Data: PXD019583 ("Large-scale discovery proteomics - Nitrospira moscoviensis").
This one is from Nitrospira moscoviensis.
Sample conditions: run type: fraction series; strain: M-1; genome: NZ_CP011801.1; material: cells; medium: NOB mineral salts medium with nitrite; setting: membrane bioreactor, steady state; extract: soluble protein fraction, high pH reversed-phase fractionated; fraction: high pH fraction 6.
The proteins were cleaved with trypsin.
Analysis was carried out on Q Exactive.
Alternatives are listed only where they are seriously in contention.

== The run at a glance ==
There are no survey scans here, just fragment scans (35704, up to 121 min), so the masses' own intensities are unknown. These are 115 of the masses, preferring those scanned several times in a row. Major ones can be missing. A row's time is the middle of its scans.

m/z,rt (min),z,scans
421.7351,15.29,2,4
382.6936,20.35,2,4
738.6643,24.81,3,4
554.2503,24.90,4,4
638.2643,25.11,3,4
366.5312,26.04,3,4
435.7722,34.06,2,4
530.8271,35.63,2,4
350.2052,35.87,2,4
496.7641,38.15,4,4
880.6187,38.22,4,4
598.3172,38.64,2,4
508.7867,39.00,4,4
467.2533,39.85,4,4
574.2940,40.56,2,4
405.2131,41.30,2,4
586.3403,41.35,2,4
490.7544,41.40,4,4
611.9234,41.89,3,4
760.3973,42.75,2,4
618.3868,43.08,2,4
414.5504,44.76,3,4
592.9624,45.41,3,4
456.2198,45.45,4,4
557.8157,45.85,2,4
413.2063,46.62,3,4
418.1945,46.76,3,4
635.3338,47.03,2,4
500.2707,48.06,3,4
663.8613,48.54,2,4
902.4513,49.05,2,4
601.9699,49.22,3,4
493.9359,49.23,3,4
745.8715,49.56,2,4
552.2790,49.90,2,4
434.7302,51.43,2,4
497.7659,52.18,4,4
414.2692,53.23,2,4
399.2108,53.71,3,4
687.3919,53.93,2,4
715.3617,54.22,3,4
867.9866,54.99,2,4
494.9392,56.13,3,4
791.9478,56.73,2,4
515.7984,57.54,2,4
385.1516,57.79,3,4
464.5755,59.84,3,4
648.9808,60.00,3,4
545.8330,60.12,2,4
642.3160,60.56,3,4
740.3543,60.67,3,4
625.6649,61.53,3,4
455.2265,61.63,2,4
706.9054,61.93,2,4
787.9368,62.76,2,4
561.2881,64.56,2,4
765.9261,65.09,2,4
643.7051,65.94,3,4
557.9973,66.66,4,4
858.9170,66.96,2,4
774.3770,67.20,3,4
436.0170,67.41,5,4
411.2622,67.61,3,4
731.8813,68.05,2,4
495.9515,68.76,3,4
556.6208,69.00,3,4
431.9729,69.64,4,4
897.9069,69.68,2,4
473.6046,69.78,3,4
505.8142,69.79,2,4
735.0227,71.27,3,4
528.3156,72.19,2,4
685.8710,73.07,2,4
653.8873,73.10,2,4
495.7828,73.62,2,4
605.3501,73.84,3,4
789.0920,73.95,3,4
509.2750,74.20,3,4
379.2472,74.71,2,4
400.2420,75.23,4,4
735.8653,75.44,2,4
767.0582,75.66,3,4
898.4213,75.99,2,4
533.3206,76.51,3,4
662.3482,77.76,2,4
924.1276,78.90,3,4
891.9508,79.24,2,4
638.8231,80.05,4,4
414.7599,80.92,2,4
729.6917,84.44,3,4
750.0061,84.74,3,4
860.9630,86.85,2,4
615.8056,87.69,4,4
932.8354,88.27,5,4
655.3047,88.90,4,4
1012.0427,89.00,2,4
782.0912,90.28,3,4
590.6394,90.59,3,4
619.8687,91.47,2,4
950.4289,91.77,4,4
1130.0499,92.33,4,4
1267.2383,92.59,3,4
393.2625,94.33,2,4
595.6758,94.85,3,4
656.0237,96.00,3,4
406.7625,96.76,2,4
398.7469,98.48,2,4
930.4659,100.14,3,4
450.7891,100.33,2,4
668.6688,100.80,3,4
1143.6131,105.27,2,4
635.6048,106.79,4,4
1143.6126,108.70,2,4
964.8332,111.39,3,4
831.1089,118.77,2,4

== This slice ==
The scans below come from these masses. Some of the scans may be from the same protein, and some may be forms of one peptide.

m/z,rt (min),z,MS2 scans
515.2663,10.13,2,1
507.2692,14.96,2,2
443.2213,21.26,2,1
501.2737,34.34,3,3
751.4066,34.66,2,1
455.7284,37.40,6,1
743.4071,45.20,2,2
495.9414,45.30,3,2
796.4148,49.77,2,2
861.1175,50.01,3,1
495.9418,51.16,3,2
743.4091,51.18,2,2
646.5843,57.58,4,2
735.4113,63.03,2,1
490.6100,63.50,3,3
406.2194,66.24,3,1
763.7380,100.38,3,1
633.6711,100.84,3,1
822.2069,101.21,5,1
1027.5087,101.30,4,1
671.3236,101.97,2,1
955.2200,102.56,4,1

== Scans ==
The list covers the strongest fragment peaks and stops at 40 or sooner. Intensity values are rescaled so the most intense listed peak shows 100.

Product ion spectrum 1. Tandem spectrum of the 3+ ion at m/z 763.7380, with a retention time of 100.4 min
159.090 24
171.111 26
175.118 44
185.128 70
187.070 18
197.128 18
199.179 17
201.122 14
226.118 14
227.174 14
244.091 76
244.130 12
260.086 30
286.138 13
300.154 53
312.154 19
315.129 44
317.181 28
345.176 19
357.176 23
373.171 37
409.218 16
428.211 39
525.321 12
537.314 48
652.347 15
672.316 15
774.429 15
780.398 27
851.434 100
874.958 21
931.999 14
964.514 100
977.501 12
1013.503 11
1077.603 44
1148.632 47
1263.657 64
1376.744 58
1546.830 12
Proposed sequence: IADQISDGILDAIIAQDKFSR (99%)
From: S-adenosylmethionine synthase (metK, A0A0K2G880)
Peaks accounted for: y7 = 851.434 | y8 = 964.514 | int. DQ = 244.091 | b2 = 185.128 | y11 = 1263.657 | y12 = 1376.744 | b3 = 300.154 | y4 = 537.314 | y10 = 1148.632 | y1 = 175.118 | y9 = 1077.603 | int. ADQ = 315.129 | b4 = 428.211 | int. ISDG = 373.171 | int. SDG = 260.086 | y6 = 780.398 | int. GI = 171.111 | int. DQI = 357.176 | y16^2 = 874.958 | int. AD = 187.070 | int. IL-CO = 199.179 | y3 = 409.218 | y5 = 652.347 | int. IS = 201.122 | b18-H2O^2 = 931.999 | int. IL = 227.174 | int. DGI = 286.138 | int. DK = 244.130

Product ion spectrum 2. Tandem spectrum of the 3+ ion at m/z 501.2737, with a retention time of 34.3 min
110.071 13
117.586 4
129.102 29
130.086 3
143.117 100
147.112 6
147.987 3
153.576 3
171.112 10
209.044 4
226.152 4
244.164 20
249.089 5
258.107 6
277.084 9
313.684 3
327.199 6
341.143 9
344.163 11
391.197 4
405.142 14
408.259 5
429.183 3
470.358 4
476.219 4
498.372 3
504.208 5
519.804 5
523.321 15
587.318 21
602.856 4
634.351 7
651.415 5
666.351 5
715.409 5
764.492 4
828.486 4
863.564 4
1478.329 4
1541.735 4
Proposed sequence: GIM[+15.9949]EQVIKPVM[+15.9949]PK (99%)
From: S-adenosylmethionine synthase (metK, A0A0K2G880)
Peaks accounted for: a2 = 143.117 | y1-H2O = 129.102 | y5 = 587.318 | y2 = 244.164 | y5-CH4SO = 523.321 | int. M[+15.9949]EQ = 405.142 | int. PVM[+15.9949] = 344.163 | b2 = 171.112 | int. M[+15.9949]E = 277.084 | y11-CH4SO^2 = 634.351 | y3-CH4SO = 327.199 | y1 = 147.112 | int. EQ = 258.107 | y6 = 715.409 | int. M[+15.9949]E-CO = 249.089 | int. M[+15.9949]EQV = 504.208 | y11^2 = 666.351 | y9-NH3^2 = 519.804 | y6-CH4SO = 651.415 | y3 = 391.197 | y7-CH4SO = 764.492 | y2-H2O = 226.152 | y8-CH4SO = 863.564 | y7 = 828.486 | b4-H2O = 429.183 | y1-NH3 = 130.086

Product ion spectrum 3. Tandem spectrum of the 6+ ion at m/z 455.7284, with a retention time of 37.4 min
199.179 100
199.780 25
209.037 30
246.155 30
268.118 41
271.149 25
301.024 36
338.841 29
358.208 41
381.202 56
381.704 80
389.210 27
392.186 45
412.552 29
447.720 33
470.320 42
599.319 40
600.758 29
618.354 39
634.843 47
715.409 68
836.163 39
Proposed sequence: IIVDTYGGHGSHGGGAFSGKDPTKVDR selected as M+1 (60%)
From: S-adenosylmethionine synthase (metK, A0A0K2G880), if the peptide is right
Peaks accounted for: a2 = 199.179 | y6 = 715.409 | y6^2 = 358.208 | y5 = 618.354 | y3 = 389.210

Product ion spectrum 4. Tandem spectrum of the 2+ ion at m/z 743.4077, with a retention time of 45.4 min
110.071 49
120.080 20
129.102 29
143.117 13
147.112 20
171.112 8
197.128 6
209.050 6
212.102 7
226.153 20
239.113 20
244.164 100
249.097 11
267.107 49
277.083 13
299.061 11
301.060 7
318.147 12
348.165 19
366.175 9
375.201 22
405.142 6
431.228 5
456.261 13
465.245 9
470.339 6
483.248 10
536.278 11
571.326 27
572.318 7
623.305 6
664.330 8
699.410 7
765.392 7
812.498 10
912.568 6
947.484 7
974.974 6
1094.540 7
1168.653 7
Compared with scan 2, the neutral mass is about 16.00 Da lighter. The peaks in common include scan 2's b2, y1 and y2. Shifted by that mass: scan 2's y3 to 375.201, y5 to 571.326, y6 to 699.410, y7 to 812.498.
Proposed sequence: GIM[+15.9949]EQVIKPVMPK (99%)
From: S-adenosylmethionine synthase (metK, A0A0K2G880)
Peaks accounted for: y2 = 244.164 | y1-H2O = 129.102 | y5 = 571.326 | y3 = 375.201 | y1 = 147.112 | y2-H2O = 226.153 | y4-H2O = 456.261 | a2 = 143.117 | b3 = 318.147 | y7 = 812.498 | b2 = 171.112 | y6 = 699.410 | y10 = 1168.653 | int. M[+15.9949]EQ = 405.142

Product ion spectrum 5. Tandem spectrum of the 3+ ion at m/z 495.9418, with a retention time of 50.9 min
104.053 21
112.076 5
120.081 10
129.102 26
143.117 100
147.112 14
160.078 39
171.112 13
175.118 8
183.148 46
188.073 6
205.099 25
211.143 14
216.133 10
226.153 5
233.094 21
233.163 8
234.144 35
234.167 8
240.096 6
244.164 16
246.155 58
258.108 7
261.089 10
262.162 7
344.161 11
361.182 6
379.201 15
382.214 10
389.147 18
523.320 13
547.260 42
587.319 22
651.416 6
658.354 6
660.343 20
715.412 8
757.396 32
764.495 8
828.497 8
The same neutral mass as scan 4, at another charge, but 6 min later. A modification may sit on another residue here, which would move the fragments between the two sites. The peaks in common include that scan's b2, y1 and y2.
Proposed sequence: GIMEQVIKPVM[+15.9949]PK (99%)
From: S-adenosylmethionine synthase (metK, A0A0K2G880)
Peaks accounted for: a2 = 143.117 | y1-H2O = 129.102 | y5 = 587.319 | imm(M) = 104.053 | int. MEQ = 389.147 | y2 = 244.164 | y1 = 147.112 | y5-CH4SO = 523.320 | b2 = 171.112 | int. PVM[+15.9949] = 344.161 | y6 = 715.412 | y7 = 828.497 | y7-CH4SO = 764.495 | y6-CH4SO = 651.416 | y11^2 = 658.354 | y2-H2O = 226.153
Probable second peptide in the scan: MTPIWDAR [z=2] - y1 = 175.118 | b2 = 233.094 | y2 = 246.155 | y3 = 361.182 | y4 = 547.260 | y5 = 660.343 | y6 = 757.396

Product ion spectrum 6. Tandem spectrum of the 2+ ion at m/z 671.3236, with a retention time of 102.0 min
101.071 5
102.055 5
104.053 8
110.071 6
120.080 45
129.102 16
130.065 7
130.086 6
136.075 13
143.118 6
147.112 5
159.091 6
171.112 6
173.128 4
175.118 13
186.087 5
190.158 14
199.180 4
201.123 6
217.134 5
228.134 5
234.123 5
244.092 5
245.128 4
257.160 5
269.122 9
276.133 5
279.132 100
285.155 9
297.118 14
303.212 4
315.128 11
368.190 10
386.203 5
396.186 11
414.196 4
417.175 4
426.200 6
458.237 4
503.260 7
Proposed sequence: EGGAVFAGLNFPY (90%)
From: Putative Surface antigen D15 (NITMOv2_0725, A0A0K2G862)
Peaks accounted for: y2 = 279.132 | imm(F) = 120.080 | b4-H2O = 297.118 | imm(Y) = 136.075 | b5-H2O = 396.186 | b4 = 315.128 | int. GLN = 285.155 | y3 = 426.200 | int. AV-CO = 143.118 | int. AV = 171.112 | int. FAG = 276.133 | b3 = 244.092 | int. GGA = 186.087 | int. LN = 228.134 | int. FP-CO = 217.134 | a5 = 386.203 | a1 = 102.055 | int. FP = 245.128 | b5 = 414.196

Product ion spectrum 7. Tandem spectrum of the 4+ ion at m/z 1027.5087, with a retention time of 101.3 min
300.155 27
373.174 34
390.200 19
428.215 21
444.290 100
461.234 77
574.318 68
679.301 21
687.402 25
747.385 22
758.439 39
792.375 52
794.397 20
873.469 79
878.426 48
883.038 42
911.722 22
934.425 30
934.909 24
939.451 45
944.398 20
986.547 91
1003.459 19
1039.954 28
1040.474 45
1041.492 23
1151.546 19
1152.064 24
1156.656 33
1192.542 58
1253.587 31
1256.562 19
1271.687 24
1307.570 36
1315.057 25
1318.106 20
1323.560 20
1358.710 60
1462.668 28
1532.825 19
Proposed sequence: MRNNYLFTSESVTEGHPDKIADQISDGILDAIIAQDK selected as M+2 (85%); else MRNNYLFTSESVTEGHPDKIADQ[+0.9840]ISDGILDAIIAQDK selected as M+1 (5%)
From: S-adenosylmethionine synthase (metK, A0A0K2G880)
Peaks accounted for (top candidate): y9 = 986.547 | y8 = 873.469 | y4 = 461.234 | y5 = 574.318 | y13 = 1358.710 | b6 = 792.375 | b7 = 939.451 | y7 = 758.439 | y3-NH3 = 373.174 | y11 = 1156.656 | b22^2 = 1253.587 | b18^2 = 1039.954 | int. IAD = 300.155 | y6 = 687.402 | y12 = 1271.687 | b5 = 679.301 | int. IADQ = 428.215 | b20-H2O^2 = 1151.546 | y3 = 390.200 | b10 = 1256.562

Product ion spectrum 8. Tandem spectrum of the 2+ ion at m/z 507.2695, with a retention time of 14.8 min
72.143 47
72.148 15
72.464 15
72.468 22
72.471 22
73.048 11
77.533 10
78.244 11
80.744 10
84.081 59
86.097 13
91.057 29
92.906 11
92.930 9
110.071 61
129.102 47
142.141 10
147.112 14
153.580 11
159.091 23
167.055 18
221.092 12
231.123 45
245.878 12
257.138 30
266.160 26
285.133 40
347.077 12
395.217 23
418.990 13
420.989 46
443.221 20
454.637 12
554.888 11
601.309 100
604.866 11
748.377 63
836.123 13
Proposed sequence: KHFPMTPR (90%)
From: S-adenosylmethionine synthase (metK, A0A0K2G880)
Peaks accounted for: y5 = 601.309 | y6 = 748.377 | imm(H) = 110.071 | imm(K-NH3) = 84.081 | b2 = 266.160 | b3-H2O = 395.217 | y7^2 = 443.221

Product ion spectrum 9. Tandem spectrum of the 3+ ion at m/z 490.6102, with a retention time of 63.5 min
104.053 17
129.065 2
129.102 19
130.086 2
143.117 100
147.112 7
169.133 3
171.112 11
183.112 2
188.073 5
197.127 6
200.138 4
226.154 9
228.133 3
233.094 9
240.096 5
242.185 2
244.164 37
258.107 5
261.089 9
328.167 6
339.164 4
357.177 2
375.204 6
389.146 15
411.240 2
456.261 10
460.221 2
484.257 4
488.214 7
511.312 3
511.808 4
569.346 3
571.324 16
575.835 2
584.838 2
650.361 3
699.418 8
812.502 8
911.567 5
Against scan 4, the neutral mass is about 15.99 Da lighter. The peaks in common include that scan's b2, y1, y2, y3, y5, y6 and y7.
Proposed sequence: GIMEQVIKPVMPK (99%)
From: S-adenosylmethionine synthase (metK, A0A0K2G880)
Peaks accounted for: a2 = 143.117 | y2 = 244.164 | y1-H2O = 129.102 | imm(M) = 104.053 | y5 = 571.324 | int. MEQ = 389.146 | b2 = 171.112 | y4-H2O = 456.261 | int. ME = 261.089 | int. ME-CO = 233.094 | y2-H2O = 226.154 | y7 = 812.502 | y6 = 699.418 | y1 = 147.112 | int. MEQV = 488.214 | int. PVM = 328.167 | y3 = 375.204 | int. PV = 197.127 | y8 = 911.567 | int. EQ = 258.107 | int. EQ-H2O = 240.096 | y9-NH3^2 = 511.808 | int. EQV-H2O = 339.164 | int. QV-CO = 200.138 | y11^2 = 650.361 | int. QV = 228.133 | int. PV-CO = 169.133 | y10-H2O^2 = 575.835 | int. EQV = 357.177 | y1-NH3 = 130.086 | int. IK = 242.185 | y10^2 = 584.838

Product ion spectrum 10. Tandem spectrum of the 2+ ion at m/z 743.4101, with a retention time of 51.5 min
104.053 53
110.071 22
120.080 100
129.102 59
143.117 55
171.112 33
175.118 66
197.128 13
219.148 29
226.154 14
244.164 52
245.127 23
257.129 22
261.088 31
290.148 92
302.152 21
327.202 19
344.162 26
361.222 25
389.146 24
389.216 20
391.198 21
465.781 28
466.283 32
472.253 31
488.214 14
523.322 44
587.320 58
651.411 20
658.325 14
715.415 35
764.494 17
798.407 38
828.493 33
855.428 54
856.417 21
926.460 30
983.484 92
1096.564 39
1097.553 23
Same neutral mass as scan 5, at another charge. Recurring here: scan 5's b2, y2, y5, y6 and y7.
Proposed sequence: GIMEQVIKPVM[+15.9949]PK (99%)
From: S-adenosylmethionine synthase (metK, A0A0K2G880)
Peaks accounted for: y1-H2O = 129.102 | y5 = 587.320 | a2 = 143.117 | imm(M) = 104.053 | y2 = 244.164 | y5-CH4SO = 523.322 | y6 = 715.415 | b2 = 171.112 | y7 = 828.493 | int. PVM[+15.9949] = 344.162 | int. MEQ = 389.146 | b3 = 302.152 | y3 = 391.198 | y6-CH4SO = 651.411 | y3-CH4SO = 327.202 | y2-H2O = 226.154 | int. MEQV = 488.214 | b6 = 658.325
Probable second peptide in the scan: AAFVLGAGPQTPAER [z=2] - y1 = 175.118 | b3 = 290.148 | b4 = 389.216 | y4 = 472.253 | y7 = 798.407 | y8 = 855.428 | y9 = 926.460 | y10 = 983.484 | y11 = 1096.564

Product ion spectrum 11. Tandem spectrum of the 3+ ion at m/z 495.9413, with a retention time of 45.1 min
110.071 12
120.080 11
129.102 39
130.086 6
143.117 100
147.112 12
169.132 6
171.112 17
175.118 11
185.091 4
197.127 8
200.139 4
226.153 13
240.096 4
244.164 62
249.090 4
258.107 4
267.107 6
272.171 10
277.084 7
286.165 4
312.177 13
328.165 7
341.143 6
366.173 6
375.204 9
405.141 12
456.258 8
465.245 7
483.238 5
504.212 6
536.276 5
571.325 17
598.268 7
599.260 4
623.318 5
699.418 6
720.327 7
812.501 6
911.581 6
The same neutral mass as scan 4, at another charge and at about the same time. Shared peaks include that scan's b2, y1, y2, y3, y5, y6 and y7.
Proposed sequence: GIM[+15.9949]EQVIKPVMPK (99%)
From: S-adenosylmethionine synthase (metK, A0A0K2G880)
Peaks accounted for: a2 = 143.117 | y2 = 244.164 | y1-H2O = 129.102 | y5 = 571.325 | b2 = 171.112 | y2-H2O = 226.153 | y1 = 147.112 | int. M[+15.9949]EQ = 405.141 | y3 = 375.204 | y4-H2O = 456.258 | int. PV = 197.127 | int. M[+15.9949]E = 277.084 | int. PVM = 328.165 | int. M[+15.9949]EQV = 504.212 | y1-NH3 = 130.086 | int. PV-CO = 169.132 | y7 = 812.501 | y6 = 699.418 | int. M[+15.9949]E-CO = 249.090 | int. EQ = 258.107 | int. EQ-H2O = 240.096 | y5^2 = 286.165

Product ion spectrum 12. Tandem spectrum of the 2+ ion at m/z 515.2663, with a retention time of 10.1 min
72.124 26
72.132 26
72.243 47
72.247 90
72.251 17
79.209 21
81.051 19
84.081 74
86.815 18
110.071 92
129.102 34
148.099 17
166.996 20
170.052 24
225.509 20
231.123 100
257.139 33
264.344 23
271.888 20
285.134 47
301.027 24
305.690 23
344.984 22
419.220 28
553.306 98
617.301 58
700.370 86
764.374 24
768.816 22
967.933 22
Proposed sequence: KHFPM[+15.9949]TPR (90%)
From: S-adenosylmethionine synthase (metK, A0A0K2G880)
Peaks accounted for: y5-CH4SO = 553.306 | imm(H) = 110.071 | imm(K-NH3) = 84.081 | y5 = 617.301 | y6 = 764.374

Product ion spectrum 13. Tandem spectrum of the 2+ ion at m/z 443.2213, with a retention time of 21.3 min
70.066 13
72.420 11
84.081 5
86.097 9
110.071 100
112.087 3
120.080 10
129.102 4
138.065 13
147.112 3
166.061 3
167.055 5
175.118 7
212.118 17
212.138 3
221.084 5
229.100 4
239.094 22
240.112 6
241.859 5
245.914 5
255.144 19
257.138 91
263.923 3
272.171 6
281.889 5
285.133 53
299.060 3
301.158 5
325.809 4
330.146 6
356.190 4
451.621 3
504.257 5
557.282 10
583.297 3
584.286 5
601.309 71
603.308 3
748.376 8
Proposed sequence: HFPMTPR (99%)
From: S-adenosylmethionine synthase (metK, A0A0K2G880)
Peaks accounted for: imm(H) = 110.071 | a2 = 257.138 | y5 = 601.309 | b2 = 285.133 | y2-NH3 = 255.144 | imm(P) = 70.066 | imm(F) = 120.080 | y6 = 748.376 | y1 = 175.118 | y2 = 272.171 | int. PMT = 330.146 | y4 = 504.257 | y5^2 = 301.158 | y5-NH3 = 584.286 | y3-NH3 = 356.190 | int. PM = 229.100 | y5-H2O = 583.297 | imm(R-NH3) = 112.087

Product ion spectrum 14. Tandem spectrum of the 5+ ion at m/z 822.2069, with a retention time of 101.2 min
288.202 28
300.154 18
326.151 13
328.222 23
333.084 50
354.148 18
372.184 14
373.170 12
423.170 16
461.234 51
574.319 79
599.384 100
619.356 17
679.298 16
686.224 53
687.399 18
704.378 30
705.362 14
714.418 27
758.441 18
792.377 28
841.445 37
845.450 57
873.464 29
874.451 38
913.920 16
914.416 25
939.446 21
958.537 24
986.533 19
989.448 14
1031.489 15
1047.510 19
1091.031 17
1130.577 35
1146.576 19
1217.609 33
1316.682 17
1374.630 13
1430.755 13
Proposed sequence: MRNNYLFTSESVTEGHPDKIADQISDGILDAIIAQDK selected as M+2 (85%)
From: S-adenosylmethionine synthase (metK, A0A0K2G880)
Peaks accounted for: y5 = 574.319 | y4 = 461.234 | y8 = 873.464 | b6 = 792.377 | b7 = 939.446 | y9 = 986.533 | y6 = 687.399 | int. IAD = 300.154 | y7 = 758.441 | b5 = 679.298 | y3-H2O = 372.184 | y3-NH3 = 373.170

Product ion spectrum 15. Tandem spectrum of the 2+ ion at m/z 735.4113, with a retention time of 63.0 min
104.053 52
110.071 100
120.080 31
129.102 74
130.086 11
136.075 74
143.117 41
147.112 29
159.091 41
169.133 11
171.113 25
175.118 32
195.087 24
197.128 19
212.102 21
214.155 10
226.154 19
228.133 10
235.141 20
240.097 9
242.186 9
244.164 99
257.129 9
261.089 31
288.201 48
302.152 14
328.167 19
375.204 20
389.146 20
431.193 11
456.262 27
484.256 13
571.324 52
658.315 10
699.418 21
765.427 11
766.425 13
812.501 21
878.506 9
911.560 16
The same neutral mass as scan 9, in a different charge state and at about the same time. Recurring here: that scan's b2, y1, y2, y3, y5, y6 and y7.
Proposed sequence: GIMEQVIKPVMPK (99%)
From: S-adenosylmethionine synthase (metK, A0A0K2G880)
Peaks accounted for: y2 = 244.164 | y1-H2O = 129.102 | imm(M) = 104.053 | y5 = 571.324 | a2 = 143.117 | y1 = 147.112 | y4-H2O = 456.262 | b2 = 171.113 | y6 = 699.418 | y7 = 812.501 | int. MEQ = 389.146 | y3 = 375.204 | y2-H2O = 226.154 | int. PVM = 328.167 | b3 = 302.152 | b4 = 431.193 | y1-NH3 = 130.086 | b6 = 658.315

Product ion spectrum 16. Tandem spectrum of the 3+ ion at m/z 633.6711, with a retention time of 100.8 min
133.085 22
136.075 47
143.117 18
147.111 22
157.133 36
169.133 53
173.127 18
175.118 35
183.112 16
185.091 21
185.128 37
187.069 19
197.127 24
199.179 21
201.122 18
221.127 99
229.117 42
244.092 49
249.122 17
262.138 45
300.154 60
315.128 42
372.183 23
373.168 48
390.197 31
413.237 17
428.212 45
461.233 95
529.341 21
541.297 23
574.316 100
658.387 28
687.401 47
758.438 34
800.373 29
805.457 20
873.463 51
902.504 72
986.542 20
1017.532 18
Against scan 1, the neutral mass is about 390.20 Da lighter. The peaks in common include that scan's b2, b3 and b4. Shifted by that mass: scan 1's y4 to 147.111 (y1 here), y5 to 262.138 (y2 here), y6 to 390.197 (y3 here), y7 to 461.233 (y4 here), y8 to 574.316 (y5 here).
Proposed sequence: IADQISDGILDAIIAQDK (99%)
From: S-adenosylmethionine synthase (metK, A0A0K2G880)
Peaks accounted for: y5 = 574.316 | y4 = 461.233 | b3 = 300.154 | y8 = 873.463 | int. DQ = 244.092 | y3-NH3 = 373.168 | y6 = 687.401 | b4 = 428.212 | y2 = 262.138 | int. LD = 229.117 | int. ADQ = 315.128 | b2 = 185.128 | a2 = 157.133 | y7 = 758.438 | y3 = 390.197 | b8 = 800.373 | b5 = 541.297 | y3-H2O = 372.183 | y1 = 147.111 | y9 = 986.542 | int. AD = 187.069 | int. IS = 201.122 | int. IS-CO = 173.127 | int. ILDA = 413.237 | int. IS-H2O = 183.112
Probable second peptide in the scan: TFDPFEALLGR [z=2] - y1 = 175.118 | b2 = 249.122 | y5 = 529.341 | y6 = 658.387 | y7 = 805.457 | y8 = 902.504 | y9 = 1017.532

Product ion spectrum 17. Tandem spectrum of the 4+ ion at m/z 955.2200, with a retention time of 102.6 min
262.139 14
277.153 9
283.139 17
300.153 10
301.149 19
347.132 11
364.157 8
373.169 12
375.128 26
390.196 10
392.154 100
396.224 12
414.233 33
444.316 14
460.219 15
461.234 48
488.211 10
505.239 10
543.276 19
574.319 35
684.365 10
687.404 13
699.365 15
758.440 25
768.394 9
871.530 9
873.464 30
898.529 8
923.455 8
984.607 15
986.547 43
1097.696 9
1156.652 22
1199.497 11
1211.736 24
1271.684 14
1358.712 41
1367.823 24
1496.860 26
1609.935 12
Relative to scan 16, this peptide measures about 1918.86 Da heavier. The peaks in common include that scan's y2, y3, y4, y5, y6, y7, y8 and y9.
Proposed sequence: NNYLFTSESVTEGHPDKIADQISDGILDAIIAQDK (90%)
From: S-adenosylmethionine synthase (metK, A0A0K2G880)
Peaks accounted for: b3 = 392.154 | y4 = 461.234 | y9 = 986.547 | y13 = 1358.712 | y5 = 574.319 | y8 = 873.464 | b3-NH3 = 375.128 | y7 = 758.440 | y11 = 1156.652 | y2 = 262.139 | y12 = 1271.684 | y6 = 687.404 | y3-NH3 = 373.169 | y3 = 390.196 | b4-NH3 = 488.211 | int. IAD = 300.153 | b4 = 505.239 | int. YL = 277.153 | a3 = 364.157

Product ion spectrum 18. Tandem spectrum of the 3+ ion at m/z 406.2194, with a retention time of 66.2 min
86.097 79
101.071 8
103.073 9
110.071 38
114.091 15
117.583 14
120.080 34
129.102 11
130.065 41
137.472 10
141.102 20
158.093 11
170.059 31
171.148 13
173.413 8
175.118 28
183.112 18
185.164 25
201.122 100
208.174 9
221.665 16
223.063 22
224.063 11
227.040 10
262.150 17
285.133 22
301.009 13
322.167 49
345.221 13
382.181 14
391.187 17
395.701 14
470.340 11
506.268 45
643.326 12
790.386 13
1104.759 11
Proposed sequence: DLVVFHFSPR (70%)
From: Putative Ribonuclease Z (NITMOv2_3579, A0A0K2GGA9), if the peptide is right
Peaks accounted for: a2 = 201.122 | imm(L/I) = 86.097 | y5^2 = 322.167 | y4 = 506.268 | imm(H) = 110.071 | imm(F) = 120.080 | y1 = 175.118 | int. FH = 285.133 | y6^2 = 395.701 | y6 = 790.386 | y5 = 643.326 | y1-NH3 = 158.093

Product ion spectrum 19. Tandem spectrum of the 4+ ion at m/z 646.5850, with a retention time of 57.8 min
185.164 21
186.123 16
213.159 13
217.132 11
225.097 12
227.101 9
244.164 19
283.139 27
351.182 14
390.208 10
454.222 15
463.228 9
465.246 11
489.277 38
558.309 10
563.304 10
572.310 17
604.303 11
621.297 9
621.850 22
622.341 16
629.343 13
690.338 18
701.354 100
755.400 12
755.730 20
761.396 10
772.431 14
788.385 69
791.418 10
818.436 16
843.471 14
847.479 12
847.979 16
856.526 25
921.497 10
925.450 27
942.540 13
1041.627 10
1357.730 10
Proposed sequence: N[+0.9840]GKPFRIDTIVVSTQHSPDVTNR selected as M+1 (90%)
From: S-adenosylmethionine synthase (metK, A0A0K2G880)
Peaks accounted for: y6 = 701.354 | y7 = 788.385 | y4 = 489.277 | b3-H2O = 283.139 | y8 = 925.450 | b11^2 = 621.850 | int. IV-CO = 185.164 | b10^2 = 572.310 | int. GK = 186.123 | y15-H2O^2 = 818.436 | y8-H2O^2 = 454.222 | y6^2 = 351.182 | int. IV = 213.159 | int. PFRID = 629.343 | int. HS = 225.097 | b8^2 = 465.246 | y5 = 604.303 | b10-H2O^2 = 563.304 | y20^3 = 761.396 | y3 = 390.208 | y11^2 = 621.297 | y8^2 = 463.228

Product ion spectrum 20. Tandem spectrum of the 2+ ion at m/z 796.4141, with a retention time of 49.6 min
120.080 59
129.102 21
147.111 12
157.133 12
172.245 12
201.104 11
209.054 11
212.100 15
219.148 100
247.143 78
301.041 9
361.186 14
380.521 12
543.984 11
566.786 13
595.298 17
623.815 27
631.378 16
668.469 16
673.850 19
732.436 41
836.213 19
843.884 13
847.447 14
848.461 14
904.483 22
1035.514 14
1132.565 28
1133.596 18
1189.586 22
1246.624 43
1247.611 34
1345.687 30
Proposed sequence: FVVGGPMGDTGLTGRK (99%)
From: S-adenosylmethionine synthase (metK, A0A0K2G880)
Peaks accounted for: a2 = 219.148 | b2 = 247.143 | imm(F) = 120.080 | y13 = 1246.624 | y7 = 732.436 | y14 = 1345.687 | y11 = 1132.565 | y13^2 = 623.815 | y12 = 1189.586 | y9 = 904.483 | y1-H2O = 129.102 | y12^2 = 595.298 | y6 = 631.378 | int. GGP = 212.100 | y10 = 1035.514 | y8 = 847.447 | y11^2 = 566.786 | y1 = 147.111

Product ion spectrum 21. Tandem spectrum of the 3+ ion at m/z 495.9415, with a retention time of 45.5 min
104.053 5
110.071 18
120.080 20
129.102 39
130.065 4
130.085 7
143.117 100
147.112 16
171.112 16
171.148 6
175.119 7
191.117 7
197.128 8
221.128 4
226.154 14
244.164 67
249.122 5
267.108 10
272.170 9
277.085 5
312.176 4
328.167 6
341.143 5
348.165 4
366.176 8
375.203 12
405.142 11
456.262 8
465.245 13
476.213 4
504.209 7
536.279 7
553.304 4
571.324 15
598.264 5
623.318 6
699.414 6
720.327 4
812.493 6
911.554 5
The same precursor as scan 11 and at about the same time. The peaks in common include that scan's b2, y1, y2, y3, y5, y6 and y7.
Proposed sequence: GIM[+15.9949]EQVIKPVMPK (99%)
From: S-adenosylmethionine synthase (metK, A0A0K2G880)
Peaks accounted for: a2 = 143.117 | y2 = 244.164 | y1-H2O = 129.102 | b2 = 171.112 | y1 = 147.112 | y5 = 571.324 | y2-H2O = 226.154 | y3 = 375.203 | int. M[+15.9949]EQ = 405.142 | y4-H2O = 456.262 | int. PV = 197.128 | int. M[+15.9949]EQV = 504.209 | y1-NH3 = 130.085 | int. PVM = 328.167 | y6 = 699.414 | y7 = 812.493 | int. M[+15.9949]E = 277.085 | imm(M) = 104.053

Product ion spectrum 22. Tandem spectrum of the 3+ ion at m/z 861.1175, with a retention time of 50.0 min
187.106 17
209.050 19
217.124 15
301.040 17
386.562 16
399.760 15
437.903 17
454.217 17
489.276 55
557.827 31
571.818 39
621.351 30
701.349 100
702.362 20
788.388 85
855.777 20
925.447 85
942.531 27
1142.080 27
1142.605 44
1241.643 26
Proposed sequence: NGKPFRIDTIVVSTQHSPDVTNR (90%)
From: S-adenosylmethionine synthase (metK, A0A0K2G880)
Peaks accounted for: y6 = 701.349 | y8 = 925.447 | y7 = 788.388 | y4 = 489.276 | b10^2 = 571.818 | b11^2 = 621.351 | int. VS = 187.106 | y8-H2O^2 = 454.217

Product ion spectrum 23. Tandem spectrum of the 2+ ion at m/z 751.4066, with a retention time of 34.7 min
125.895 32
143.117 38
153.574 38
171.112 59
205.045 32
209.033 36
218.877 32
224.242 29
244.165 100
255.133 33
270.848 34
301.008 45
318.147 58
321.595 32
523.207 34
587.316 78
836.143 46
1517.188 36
Same neutral mass as scan 2, in a different charge state and at about the same time. Recurring here: scan 2's b2, y2 and y5.
Proposed sequence: GIM[+15.9949]EQVIKPVM[+15.9949]PK (90%)
From: S-adenosylmethionine synthase (metK, A0A0K2G880)
Peaks accounted for: y2 = 244.165 | y5 = 587.316 | b2 = 171.112 | b3 = 318.147 | a2 = 143.117

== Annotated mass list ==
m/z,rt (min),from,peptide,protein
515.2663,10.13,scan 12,KHFPM[+15.9949]TPR,metK
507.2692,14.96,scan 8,KHFPMTPR,metK
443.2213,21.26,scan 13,HFPMTPR,metK
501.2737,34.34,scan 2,GIM[+15.9949]EQVIKPVM[+15.9949]PK,metK
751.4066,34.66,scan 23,GIM[+15.9949]EQVIKPVM[+15.9949]PK,metK
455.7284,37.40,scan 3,IIVDTYGGHGSHGGGAFSGKDPTKVDR selected as M+1 (uncertain),"metK, if the peptide is right"
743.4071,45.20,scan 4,GIM[+15.9949]EQVIKPVMPK,metK
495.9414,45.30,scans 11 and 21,GIM[+15.9949]EQVIKPVMPK,metK
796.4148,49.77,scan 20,FVVGGPMGDTGLTGRK,metK
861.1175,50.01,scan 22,NGKPFRIDTIVVSTQHSPDVTNR,metK
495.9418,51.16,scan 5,GIMEQVIKPVM[+15.9949]PK,metK
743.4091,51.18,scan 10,GIMEQVIKPVM[+15.9949]PK,metK
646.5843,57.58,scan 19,N[+0.9840]GKPFRIDTIVVSTQHSPDVTNR selected as M+1,metK
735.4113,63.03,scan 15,GIMEQVIKPVMPK,metK
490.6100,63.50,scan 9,GIMEQVIKPVMPK,metK
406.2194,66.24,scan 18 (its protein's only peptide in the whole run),DLVVFHFSPR (uncertain),"Putative Ribonuclease Z (A0A0K2GGA9), if the peptide is right (rests on one peptide)"
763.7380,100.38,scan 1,IADQISDGILDAIIAQDKFSR,metK
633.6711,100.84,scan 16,IADQISDGILDAIIAQDK,metK
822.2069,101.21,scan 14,MRNNYLFTSESVTEGHPDKIADQISDGILDAIIAQDK selected as M+2,metK
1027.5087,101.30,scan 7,MRNNYLFTSESVTEGHPDKIADQISDGILDAIIAQDK selected as M+2,metK
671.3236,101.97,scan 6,EGGAVFAGLNFPY,Putative Surface antigen D15 (A0A0K2G862)
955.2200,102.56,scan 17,NNYLFTSESVTEGHPDKIADQISDGILDAIIAQDK,metK

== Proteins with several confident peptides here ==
- Scans 1, 2, 4, 5, 7, 8, 9, 10, 11, 12, 13, 14, 15, 16, 17, 19, 20, 21, 22 and 23: 9 peptides of S-adenosylmethionine synthase (metK, A0A0K2G880). These scans cover residues 1-40, 171-193, 198-210, 228-243 and 329-336 of its 382 residues. Scan 3 may belong here too.